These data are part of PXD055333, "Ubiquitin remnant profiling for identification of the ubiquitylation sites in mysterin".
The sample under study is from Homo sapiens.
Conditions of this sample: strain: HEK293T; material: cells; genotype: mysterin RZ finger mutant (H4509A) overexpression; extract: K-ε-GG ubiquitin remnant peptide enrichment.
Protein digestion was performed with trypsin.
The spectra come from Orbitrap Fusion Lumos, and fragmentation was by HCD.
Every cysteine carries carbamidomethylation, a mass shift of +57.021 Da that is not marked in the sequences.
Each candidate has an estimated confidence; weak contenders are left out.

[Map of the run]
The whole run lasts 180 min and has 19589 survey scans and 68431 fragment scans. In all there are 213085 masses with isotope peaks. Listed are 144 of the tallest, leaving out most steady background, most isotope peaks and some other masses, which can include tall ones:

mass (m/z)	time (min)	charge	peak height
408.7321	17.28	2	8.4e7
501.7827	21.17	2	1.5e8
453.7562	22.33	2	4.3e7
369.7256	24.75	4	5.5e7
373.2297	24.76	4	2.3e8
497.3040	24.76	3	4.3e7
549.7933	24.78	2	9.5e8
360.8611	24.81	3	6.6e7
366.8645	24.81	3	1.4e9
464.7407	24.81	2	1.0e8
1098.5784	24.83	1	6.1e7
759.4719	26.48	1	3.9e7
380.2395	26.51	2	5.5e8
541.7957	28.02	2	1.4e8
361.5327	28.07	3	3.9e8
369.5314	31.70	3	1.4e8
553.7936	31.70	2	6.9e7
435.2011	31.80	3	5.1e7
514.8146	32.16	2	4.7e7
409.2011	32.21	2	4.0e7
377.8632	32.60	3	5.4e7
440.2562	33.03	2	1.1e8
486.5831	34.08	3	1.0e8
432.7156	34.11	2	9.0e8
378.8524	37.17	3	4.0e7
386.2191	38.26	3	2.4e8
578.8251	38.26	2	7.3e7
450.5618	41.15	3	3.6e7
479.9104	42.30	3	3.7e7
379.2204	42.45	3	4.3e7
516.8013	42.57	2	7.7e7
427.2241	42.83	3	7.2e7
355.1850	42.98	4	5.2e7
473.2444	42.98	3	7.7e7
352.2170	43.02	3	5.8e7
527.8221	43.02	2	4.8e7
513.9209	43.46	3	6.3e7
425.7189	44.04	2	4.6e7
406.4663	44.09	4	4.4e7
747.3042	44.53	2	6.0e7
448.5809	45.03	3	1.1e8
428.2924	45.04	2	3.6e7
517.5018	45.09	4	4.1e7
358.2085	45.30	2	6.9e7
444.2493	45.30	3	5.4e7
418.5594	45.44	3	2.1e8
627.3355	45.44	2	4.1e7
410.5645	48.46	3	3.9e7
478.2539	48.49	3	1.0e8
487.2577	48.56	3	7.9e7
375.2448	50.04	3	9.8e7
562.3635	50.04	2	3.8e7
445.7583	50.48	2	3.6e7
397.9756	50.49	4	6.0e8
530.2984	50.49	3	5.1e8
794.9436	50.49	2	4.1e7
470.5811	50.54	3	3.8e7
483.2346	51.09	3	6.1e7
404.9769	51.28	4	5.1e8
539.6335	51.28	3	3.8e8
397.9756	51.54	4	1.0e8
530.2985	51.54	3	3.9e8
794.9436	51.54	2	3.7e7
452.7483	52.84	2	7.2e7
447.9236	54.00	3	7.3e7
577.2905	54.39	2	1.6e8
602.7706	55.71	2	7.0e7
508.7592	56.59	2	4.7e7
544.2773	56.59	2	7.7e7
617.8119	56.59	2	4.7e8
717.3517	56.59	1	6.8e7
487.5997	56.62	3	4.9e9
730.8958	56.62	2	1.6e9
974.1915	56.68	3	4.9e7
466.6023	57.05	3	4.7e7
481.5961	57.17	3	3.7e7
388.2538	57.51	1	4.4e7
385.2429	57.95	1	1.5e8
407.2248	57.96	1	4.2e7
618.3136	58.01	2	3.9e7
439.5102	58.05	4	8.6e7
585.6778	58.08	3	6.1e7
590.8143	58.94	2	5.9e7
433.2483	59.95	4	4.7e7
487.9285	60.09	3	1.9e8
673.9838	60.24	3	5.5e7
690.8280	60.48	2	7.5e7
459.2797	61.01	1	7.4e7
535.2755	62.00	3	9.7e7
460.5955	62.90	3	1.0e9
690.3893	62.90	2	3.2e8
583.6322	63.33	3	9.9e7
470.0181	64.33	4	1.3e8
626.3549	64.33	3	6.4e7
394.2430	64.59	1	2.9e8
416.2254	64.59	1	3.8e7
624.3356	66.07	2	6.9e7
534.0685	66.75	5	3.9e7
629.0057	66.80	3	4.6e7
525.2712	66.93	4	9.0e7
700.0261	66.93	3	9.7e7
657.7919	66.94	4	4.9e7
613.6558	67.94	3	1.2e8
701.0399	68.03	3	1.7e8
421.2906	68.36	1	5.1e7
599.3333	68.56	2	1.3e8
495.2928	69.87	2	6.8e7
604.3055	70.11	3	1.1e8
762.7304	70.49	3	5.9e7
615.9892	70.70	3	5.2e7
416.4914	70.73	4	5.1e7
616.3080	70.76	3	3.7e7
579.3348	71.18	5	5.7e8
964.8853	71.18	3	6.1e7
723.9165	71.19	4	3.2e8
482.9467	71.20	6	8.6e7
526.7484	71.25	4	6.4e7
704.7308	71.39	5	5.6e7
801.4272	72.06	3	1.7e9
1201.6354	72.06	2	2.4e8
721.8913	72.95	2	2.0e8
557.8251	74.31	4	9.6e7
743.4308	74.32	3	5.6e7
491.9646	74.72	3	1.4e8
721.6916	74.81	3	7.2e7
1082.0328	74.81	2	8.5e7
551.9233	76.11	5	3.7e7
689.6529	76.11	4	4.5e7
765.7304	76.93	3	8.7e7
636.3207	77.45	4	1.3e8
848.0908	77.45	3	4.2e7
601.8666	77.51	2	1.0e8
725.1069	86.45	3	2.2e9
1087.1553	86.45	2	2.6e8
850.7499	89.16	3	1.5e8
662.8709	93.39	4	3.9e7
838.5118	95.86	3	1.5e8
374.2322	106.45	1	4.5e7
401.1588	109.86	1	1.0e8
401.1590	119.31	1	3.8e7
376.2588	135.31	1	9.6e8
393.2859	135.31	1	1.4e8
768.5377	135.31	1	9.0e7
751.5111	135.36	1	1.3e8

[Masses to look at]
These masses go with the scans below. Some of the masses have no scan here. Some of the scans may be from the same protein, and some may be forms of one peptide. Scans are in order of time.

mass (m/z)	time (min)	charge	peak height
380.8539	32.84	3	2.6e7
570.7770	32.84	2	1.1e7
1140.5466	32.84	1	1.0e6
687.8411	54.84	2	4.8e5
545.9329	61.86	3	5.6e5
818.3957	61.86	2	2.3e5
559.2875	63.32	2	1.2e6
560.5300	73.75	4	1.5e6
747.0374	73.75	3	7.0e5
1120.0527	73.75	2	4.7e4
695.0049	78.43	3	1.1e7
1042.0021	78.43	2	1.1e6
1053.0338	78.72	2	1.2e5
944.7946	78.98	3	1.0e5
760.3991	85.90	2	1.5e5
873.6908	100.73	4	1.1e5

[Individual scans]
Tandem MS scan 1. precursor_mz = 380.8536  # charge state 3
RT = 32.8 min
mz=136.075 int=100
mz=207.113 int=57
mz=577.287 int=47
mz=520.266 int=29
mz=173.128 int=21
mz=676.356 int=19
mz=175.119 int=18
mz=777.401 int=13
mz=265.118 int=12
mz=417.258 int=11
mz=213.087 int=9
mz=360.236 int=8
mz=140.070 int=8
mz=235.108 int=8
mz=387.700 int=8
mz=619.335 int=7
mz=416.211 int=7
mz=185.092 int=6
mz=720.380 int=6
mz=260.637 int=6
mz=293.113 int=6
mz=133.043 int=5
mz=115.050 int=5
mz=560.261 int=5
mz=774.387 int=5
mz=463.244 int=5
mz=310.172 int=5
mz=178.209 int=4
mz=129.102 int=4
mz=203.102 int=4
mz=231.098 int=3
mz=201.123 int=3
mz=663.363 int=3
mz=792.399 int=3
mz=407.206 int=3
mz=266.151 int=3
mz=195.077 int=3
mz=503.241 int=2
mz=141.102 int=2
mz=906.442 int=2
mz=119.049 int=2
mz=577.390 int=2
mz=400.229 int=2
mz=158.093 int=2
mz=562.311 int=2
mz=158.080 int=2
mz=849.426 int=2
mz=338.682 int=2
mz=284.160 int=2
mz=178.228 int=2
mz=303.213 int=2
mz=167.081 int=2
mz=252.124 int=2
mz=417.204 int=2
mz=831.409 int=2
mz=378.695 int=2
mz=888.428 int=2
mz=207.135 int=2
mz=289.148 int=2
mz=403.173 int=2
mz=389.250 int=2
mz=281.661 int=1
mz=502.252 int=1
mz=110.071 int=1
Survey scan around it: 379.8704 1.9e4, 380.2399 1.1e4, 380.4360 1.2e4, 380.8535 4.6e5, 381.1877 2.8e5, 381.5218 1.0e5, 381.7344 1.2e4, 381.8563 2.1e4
Possible peptides:
- AYETVCK(+114.04)R (99%)
From: E3 ubiquitin-protein ligase RNF213 (RNF213, Q63HN8)
Annotation: {"y1": 175.119, "y2": 417.258, "y3": 577.287, "y3++": 289.148, "y4": 676.356, "y4++": 338.682, "y5": 777.401, "y6": 906.442, "b2": 235.108, "y1-NH3": 158.093, "y2-NH3": 400.229, "y3-NH3": 560.261, "y6-H2O": 888.428, "a2": 207.113, "TV-CO internal": 173.128, "TV internal": 201.123, "ET-CO internal": 203.102, "ET-H2O internal": 213.087, "ET internal": 231.098, "YE-CO internal": 265.118, "YE internal": 293.113, "CK(+114.04) internal": 403.173, "Imm-C(cam)": 133.043, "Imm-Y": 136.075}

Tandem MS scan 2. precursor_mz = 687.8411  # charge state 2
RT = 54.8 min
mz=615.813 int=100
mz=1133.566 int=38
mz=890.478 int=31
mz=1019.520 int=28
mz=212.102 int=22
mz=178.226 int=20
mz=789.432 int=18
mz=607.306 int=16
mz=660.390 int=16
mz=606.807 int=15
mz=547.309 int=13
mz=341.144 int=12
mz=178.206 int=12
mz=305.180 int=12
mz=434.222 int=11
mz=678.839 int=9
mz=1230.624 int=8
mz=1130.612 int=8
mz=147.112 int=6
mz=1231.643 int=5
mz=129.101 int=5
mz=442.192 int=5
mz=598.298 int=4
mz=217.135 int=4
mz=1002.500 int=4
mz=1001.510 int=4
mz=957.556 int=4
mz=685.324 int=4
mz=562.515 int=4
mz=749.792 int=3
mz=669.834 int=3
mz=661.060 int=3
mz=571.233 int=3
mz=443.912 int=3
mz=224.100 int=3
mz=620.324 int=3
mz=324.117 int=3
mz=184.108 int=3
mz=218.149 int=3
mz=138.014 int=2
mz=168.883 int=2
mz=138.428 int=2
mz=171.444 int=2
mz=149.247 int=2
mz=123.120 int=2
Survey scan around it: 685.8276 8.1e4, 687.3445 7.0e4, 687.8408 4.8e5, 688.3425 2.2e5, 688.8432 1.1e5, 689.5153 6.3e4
Possible peptides:
- GSPNETELIESAK (99%)
From: E3 ubiquitin-protein ligase RNF213 (RNF213, Q63HN8)
Annotation: {"y1": 147.112, "y2": 218.149, "y3": 305.180, "y4": 434.222, "y5": 547.309, "y6": 660.390, "y7": 789.432, "y8": 890.478, "y9": 1019.520, "y10": 1133.566, "y11": 1230.624, "y11++": 615.813, "y1-H2O": 129.101, "y9-H2O": 1001.510, "y9-NH3": 1002.500, "y11-H2O++": 606.807, "b3-H2O": 224.100, "parent-H2O++": 678.839, "PN-CO internal": 184.108, "PN internal": 212.102, "PNE internal": 341.144, "PNET internal": 442.192, "PNETE internal": 571.233, "y11-H2O++ isotope": 607.306}

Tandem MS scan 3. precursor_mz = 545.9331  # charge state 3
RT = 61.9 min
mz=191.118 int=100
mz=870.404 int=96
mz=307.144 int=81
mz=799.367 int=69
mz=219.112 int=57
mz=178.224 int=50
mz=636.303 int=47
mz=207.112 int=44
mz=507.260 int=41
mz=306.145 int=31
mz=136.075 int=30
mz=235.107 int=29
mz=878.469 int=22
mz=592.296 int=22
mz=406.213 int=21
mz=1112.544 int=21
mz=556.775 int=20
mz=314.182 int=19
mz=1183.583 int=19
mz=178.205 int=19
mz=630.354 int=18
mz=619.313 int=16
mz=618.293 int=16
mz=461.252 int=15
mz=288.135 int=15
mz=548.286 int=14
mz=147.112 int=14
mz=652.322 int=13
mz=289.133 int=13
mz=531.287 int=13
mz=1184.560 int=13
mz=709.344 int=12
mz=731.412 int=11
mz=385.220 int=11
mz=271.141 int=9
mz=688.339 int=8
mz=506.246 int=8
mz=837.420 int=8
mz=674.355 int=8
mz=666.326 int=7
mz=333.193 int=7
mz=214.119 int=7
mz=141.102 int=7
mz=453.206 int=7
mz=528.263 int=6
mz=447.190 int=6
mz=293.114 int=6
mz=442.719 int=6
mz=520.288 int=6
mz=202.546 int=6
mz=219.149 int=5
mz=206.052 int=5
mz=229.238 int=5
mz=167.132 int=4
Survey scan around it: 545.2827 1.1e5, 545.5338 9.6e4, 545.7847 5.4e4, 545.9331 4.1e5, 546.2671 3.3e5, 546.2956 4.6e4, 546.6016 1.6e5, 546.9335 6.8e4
Possible peptides:
- FASFAK(+114.04)AYETVCK (99%)
From: E3 ubiquitin-protein ligase RNF213 (RNF213, Q63HN8)
Annotation: {"y1": 147.112, "y2": 307.144, "y3": 406.213, "y4": 507.260, "y5": 636.303, "y6": 799.367, "y7": 870.404, "y8": 1112.544, "y8++": 556.775, "y9": 1183.583, "y9++": 592.296, "y11++": 709.344, "b2": 219.112, "b3": 306.145, "b7": 837.420, "y2-H2O": 289.133, "y5-H2O": 618.293, "b3-H2O": 288.135, "b5-H2O": 506.246, "a2": 191.118, "SF-CO internal": 207.112, "SF internal": 235.107, "YE internal": 293.114, "AK(+114.04) internal": 314.182, "AK(+114.04)A internal": 385.220, "FAK(+114.04) internal": 461.252, "SFAK(+114.04) internal": 548.286, "Imm-Y": 136.075}

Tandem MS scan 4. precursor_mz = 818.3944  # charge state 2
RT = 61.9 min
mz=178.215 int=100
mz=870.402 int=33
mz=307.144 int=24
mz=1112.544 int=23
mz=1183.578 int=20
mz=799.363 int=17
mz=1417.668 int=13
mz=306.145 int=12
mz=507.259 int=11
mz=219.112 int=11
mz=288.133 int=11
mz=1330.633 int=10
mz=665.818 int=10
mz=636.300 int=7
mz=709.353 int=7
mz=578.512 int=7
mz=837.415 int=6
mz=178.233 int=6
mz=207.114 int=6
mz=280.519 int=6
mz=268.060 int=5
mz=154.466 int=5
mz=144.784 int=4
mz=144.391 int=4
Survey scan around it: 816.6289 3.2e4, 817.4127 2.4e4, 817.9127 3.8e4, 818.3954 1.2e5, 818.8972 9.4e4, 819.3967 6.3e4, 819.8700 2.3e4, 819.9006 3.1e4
The same neutral mass as scan 3, in a different charge state and at about the same time. Recurring here: that scan's y2, y4, y5, y6, y7, y8, y9 and y11++.
Possible peptides:
- FASFAK(+114.04)AYETVCK (99%)
From: E3 ubiquitin-protein ligase RNF213 (RNF213, Q63HN8)
Annotation: {"y2": 307.144, "y4": 507.259, "y5": 636.300, "y6": 799.363, "y7": 870.402, "y8": 1112.544, "y9": 1183.578, "y10": 1330.633, "y10++": 665.818, "y11": 1417.668, "y11++": 709.353, "b2": 219.112, "b3": 306.145, "b7": 837.415, "b3-H2O": 288.133}

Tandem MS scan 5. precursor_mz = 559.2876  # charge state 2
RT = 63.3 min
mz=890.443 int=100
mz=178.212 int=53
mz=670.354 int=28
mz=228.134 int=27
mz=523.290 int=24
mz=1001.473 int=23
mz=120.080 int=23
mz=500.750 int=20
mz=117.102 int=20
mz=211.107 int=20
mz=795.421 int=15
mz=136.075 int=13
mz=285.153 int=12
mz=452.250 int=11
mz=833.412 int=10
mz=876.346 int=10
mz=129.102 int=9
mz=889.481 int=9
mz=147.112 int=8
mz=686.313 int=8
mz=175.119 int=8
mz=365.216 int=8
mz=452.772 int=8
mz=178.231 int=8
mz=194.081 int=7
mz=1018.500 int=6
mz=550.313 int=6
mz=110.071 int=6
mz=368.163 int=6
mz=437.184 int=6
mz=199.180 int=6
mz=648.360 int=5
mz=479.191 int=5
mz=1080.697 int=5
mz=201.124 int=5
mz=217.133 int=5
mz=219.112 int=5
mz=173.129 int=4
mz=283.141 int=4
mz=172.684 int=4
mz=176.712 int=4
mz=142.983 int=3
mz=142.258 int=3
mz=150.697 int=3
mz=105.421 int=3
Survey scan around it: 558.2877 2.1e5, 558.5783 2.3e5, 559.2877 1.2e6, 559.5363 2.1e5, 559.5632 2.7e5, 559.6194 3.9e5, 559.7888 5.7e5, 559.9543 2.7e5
Possible peptides:
- VQGYFASFAK (99%)
From: E3 ubiquitin-protein ligase RNF213 (RNF213, Q63HN8)
Annotation: {"y1": 147.112, "y3": 365.216, "y4": 452.250, "y5": 523.290, "y6": 670.354, "y7": 833.412, "y8": 890.443, "y9": 1018.500, "b2": 228.134, "b3": 285.153, "y1-H2O": 129.102, "y2-NH3": 201.124, "y9-NH3": 1001.473, "y9-H2O++": 500.750, "b2-NH3": 211.107, "FA internal": 219.112, "Imm-F": 120.080, "Imm-Y": 136.075}

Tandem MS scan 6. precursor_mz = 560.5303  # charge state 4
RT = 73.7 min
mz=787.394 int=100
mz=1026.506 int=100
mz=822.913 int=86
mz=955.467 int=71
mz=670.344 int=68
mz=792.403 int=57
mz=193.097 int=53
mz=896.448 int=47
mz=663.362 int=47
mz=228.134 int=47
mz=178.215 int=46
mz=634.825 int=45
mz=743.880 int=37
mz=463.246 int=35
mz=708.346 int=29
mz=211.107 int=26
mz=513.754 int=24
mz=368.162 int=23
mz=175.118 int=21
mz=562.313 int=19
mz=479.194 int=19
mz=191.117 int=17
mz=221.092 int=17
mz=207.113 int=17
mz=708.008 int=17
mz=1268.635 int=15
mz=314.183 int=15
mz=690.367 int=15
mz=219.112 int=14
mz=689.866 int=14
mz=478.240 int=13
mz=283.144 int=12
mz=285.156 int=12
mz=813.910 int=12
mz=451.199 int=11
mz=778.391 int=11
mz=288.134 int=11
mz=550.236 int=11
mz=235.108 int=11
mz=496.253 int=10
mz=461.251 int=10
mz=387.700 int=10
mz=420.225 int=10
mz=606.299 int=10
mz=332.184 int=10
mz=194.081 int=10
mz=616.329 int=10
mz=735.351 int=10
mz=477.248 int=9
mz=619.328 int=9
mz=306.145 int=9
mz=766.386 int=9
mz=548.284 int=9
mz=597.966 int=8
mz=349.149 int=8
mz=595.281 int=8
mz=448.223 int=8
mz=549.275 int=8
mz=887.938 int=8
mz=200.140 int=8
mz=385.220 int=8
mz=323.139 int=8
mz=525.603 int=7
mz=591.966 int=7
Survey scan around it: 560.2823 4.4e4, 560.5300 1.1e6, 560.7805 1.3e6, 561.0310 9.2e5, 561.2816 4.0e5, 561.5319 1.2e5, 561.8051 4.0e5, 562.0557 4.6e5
Compared with scan 5, this peptide measures about 1121.53 Da heavier. Shared peaks include that scan's b2 and b3. Moved by the same mass: that scan's y1 to 1268.635 (y9 here).
Possible peptides:
- VQGYFASFAK(+114.04)AYETVCKR (99%)
From: E3 ubiquitin-protein ligase RNF213 (RNF213, Q63HN8)
Annotation: {"y1": 175.118, "y3": 463.246, "y4": 562.313, "y5": 663.362, "y5++": 332.184, "y6": 792.403, "y7": 955.467, "y7++": 478.240, "y8": 1026.506, "y8++": 513.754, "y9": 1268.635, "y9++": 634.825, "y10++": 670.344, "y11++": 743.880, "y11+++": 496.253, "y12++": 787.394, "y13++": 822.913, "y14++": 896.448, "y14+++": 597.966, "b2": 228.134, "b3": 285.156, "b4": 448.223, "b5": 595.281, "y6-H2O++": 387.700, "y12-H2O++": 778.391, "y13-H2O++": 813.910, "y14-NH3++": 887.938, "b2-NH3": 211.107, "b7-H2O": 735.351, "a2": 200.140, "a4": 420.225, "FA-CO internal": 191.117, "GY-CO internal": 193.097, "SF-CO internal": 207.113, "FA internal": 219.112, "GY internal": 221.092, "SF internal": 235.108, "FAS-H2O internal": 288.134, "FAS internal": 306.145, "AK(+114.04) internal": 314.183, "QGY internal": 349.149, "GYF internal": 368.162, "AK(+114.04)A internal": 385.220, "FAK(+114.04) internal": 461.251, "K(+114.04)AY internal": 477.248, "SFAK(+114.04) internal": 548.284}

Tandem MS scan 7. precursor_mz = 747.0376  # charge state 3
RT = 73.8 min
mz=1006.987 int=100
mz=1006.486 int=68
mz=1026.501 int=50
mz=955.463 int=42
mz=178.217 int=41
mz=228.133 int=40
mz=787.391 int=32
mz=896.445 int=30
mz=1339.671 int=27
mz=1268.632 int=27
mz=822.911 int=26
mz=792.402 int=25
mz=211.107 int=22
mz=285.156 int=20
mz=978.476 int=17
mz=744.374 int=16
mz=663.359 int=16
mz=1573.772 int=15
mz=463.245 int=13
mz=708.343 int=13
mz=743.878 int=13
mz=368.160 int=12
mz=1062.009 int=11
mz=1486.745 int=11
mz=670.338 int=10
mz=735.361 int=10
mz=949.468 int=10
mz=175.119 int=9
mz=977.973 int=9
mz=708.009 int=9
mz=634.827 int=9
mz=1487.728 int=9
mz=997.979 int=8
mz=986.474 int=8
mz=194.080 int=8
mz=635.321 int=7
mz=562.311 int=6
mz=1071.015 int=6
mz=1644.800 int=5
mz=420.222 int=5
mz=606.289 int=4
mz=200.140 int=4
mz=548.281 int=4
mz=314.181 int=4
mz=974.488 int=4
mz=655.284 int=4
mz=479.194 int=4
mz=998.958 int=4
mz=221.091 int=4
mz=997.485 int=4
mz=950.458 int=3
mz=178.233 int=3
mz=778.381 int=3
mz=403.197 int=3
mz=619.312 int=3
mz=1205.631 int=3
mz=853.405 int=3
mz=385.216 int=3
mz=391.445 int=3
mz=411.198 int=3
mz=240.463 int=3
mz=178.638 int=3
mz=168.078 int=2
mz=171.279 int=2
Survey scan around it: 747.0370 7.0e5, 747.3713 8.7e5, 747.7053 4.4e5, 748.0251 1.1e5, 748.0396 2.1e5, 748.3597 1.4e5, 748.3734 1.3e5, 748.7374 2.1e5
The same neutral mass as scan 6, in a different charge state and at about the same time. Shared peaks include scan 6's y8, y9, y9++, y10++, y11++, y12++, y13++ and y14++.
Possible peptides:
- VQGYFASFAK(+114.04)AYETVCKR (99%)
From: E3 ubiquitin-protein ligase RNF213 (RNF213, Q63HN8)
Annotation: {"y1": 175.119, "y3": 463.245, "y4": 562.311, "y5": 663.359, "y6": 792.402, "y7": 955.463, "y8": 1026.501, "y9": 1268.632, "y9++": 634.827, "y10": 1339.671, "y10++": 670.338, "y11": 1486.745, "y11++": 743.878, "y12": 1573.772, "y12++": 787.391, "y13": 1644.800, "y13++": 822.911, "y14++": 896.445, "y15++": 977.973, "y16++": 1006.486, "b2": 228.133, "b3": 285.156, "y11-NH3++": 735.361, "y12-H2O++": 778.381, "y16-H2O++": 997.485, "y16-NH3++": 997.979, "y17-NH3++": 1062.009, "b2-NH3": 211.107, "a2": 200.140, "GY internal": 221.091, "AK(+114.04) internal": 314.181, "GYF internal": 368.160, "AK(+114.04)A internal": 385.216, "SFAK(+114.04) internal": 548.281, "K(+114.04)AYE internal": 606.289, "y11++ isotope": 744.374, "y15++ isotope": 978.476, "y16++ isotope": 1006.987}

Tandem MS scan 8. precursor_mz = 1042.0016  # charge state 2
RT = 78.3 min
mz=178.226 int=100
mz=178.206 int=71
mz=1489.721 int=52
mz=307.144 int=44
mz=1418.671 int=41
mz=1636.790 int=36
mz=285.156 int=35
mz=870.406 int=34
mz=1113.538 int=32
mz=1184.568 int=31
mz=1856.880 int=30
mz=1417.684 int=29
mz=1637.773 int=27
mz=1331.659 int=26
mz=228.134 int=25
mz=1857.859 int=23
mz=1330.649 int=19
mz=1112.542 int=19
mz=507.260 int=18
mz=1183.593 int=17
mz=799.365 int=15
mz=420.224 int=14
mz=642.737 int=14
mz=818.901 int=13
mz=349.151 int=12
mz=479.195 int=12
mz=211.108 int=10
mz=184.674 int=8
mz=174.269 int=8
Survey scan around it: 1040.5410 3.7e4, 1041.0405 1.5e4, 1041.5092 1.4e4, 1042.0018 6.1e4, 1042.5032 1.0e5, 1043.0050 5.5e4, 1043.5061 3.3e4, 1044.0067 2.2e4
Relative to scan 7, this peptide measures about 156.10 Da lighter. Shared peaks include scan 7's b2 and b3. Moved by the same mass: that scan's y3 to 307.144 (y2 here), y5 to 507.260 (y4 here), y7 to 799.365 (y6 here), y8 to 870.406 (y7 here), y9 to 1112.542 (y8 here).
Possible peptides:
- VQGYFASFAK(+114.04)AYETVCK (99%)
From: E3 ubiquitin-protein ligase RNF213 (RNF213, Q63HN8)
Annotation: {"y2": 307.144, "y4": 507.260, "y6": 799.365, "y7": 870.406, "y8": 1112.542, "y10": 1330.649, "y11": 1417.684, "b2": 228.134, "b3": 285.156, "b2-NH3": 211.108, "QGY internal": 349.151, "y10 isotope": 1331.659}

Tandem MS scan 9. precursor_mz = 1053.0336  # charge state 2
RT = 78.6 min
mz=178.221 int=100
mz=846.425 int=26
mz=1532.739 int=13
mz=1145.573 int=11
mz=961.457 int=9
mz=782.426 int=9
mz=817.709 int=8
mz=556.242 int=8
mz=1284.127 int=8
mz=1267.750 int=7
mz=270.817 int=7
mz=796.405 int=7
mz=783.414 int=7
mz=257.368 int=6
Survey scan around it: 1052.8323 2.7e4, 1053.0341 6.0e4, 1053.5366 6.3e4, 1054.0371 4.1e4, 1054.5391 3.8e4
Possible peptides:
- VGFVGISNWALDPAK(+114.04)M(+15.99)NR (60%)
From: E3 ubiquitin-protein ligase RNF213 (RNF213, Q63HN8), if the peptide is right
Annotation: {"y6": 846.425, "y7": 961.457, "y9": 1145.573, "y12": 1532.739, "y6-CH4SO": 782.426}

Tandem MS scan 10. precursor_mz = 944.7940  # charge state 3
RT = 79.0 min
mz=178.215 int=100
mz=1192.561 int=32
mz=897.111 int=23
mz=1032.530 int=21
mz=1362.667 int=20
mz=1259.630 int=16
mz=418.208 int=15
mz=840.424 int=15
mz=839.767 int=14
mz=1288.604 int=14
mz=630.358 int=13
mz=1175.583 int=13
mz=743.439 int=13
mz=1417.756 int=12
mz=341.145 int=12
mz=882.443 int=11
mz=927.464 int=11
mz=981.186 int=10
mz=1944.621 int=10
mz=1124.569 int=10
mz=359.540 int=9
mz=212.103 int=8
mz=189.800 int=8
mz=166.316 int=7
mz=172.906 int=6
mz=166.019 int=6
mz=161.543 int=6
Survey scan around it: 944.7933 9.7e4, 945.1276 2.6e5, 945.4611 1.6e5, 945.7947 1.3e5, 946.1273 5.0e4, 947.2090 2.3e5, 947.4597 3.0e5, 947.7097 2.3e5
Possible peptides:
- GSPNETELIESAK(+114.04)GICSSDILVQDR (90%)
From: E3 ubiquitin-protein ligase RNF213 (RNF213, Q63HN8)
Annotation: {"y3": 418.208, "y5": 630.358, "y6": 743.439, "y9": 1032.530, "y10": 1192.561, "y12": 1362.667, "PNE internal": 341.145}

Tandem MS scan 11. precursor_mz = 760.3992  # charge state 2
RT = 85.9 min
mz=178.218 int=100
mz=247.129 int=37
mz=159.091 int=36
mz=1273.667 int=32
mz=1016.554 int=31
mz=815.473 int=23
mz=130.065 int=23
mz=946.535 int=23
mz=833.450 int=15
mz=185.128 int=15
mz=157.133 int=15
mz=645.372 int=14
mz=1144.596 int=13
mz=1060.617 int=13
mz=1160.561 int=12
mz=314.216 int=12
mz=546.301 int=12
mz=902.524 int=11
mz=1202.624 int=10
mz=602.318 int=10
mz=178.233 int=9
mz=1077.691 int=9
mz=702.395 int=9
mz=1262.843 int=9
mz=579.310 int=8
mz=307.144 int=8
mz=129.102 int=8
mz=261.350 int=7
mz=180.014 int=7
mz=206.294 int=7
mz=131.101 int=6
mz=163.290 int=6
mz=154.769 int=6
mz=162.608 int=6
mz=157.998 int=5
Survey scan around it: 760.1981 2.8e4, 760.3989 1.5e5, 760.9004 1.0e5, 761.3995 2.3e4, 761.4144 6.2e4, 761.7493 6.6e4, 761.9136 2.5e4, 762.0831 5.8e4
Possible peptides:
- K(+114.04)VGFVGISNWALD (99%)
From: E3 ubiquitin-protein ligase RNF213 (RNF213, Q63HN8)
Annotation: {"y2": 247.129, "b4": 546.301, "b5": 645.372, "b6": 702.395, "b7": 815.473, "b8": 902.524, "b9": 1016.554, "b10": 1202.624, "b11": 1273.667, "y11-H2O": 1160.561, "a2": 314.216, "AL-CO internal": 157.133, "AL internal": 185.128, "Imm-W": 159.091}

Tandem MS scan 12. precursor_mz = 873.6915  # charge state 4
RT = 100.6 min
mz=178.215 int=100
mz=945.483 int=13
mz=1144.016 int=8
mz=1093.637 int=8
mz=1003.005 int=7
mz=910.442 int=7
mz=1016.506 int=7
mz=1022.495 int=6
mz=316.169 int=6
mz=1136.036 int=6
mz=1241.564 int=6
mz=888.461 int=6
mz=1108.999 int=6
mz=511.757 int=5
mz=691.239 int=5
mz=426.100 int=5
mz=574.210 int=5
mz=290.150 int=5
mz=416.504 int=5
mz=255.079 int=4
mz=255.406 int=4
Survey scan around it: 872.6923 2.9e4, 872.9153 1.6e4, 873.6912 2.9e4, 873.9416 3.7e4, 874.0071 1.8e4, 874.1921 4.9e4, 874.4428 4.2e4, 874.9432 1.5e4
Possible peptides: unknown

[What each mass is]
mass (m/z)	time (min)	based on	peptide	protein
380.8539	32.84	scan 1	AYETVCK(+114.04)R	RNF213
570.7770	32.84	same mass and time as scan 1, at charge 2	AYETVCK(+114.04)R	RNF213
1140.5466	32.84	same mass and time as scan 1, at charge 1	AYETVCK(+114.04)R	RNF213
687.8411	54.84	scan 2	GSPNETELIESAK	RNF213
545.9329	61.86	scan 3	FASFAK(+114.04)AYETVCK	RNF213
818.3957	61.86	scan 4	FASFAK(+114.04)AYETVCK	RNF213
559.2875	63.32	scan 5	VQGYFASFAK	RNF213
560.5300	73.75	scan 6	VQGYFASFAK(+114.04)AYETVCKR	RNF213
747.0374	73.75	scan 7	VQGYFASFAK(+114.04)AYETVCKR	RNF213
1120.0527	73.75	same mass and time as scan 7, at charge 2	VQGYFASFAK(+114.04)AYETVCKR	RNF213
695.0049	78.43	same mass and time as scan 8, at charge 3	VQGYFASFAK(+114.04)AYETVCK	RNF213
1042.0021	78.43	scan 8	VQGYFASFAK(+114.04)AYETVCK	RNF213
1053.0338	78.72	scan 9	VGFVGISNWALDPAK(+114.04)M(+15.99)NR (uncertain)	RNF213, if the peptide is right
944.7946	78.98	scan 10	GSPNETELIESAK(+114.04)GICSSDILVQDR	RNF213
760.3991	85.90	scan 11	K(+114.04)VGFVGISNWALD	RNF213
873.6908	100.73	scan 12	unassigned	-

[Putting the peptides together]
- Scans 1, 2, 3, 4, 5, 6, 7, 8, 10 and 11: 8 peptides of E3 ubiquitin-protein ligase RNF213 (RNF213, Q63HN8). These scans cover residues 2878-2890 and 2903-2945 of its 5207 residues. Scan 9 may belong here too.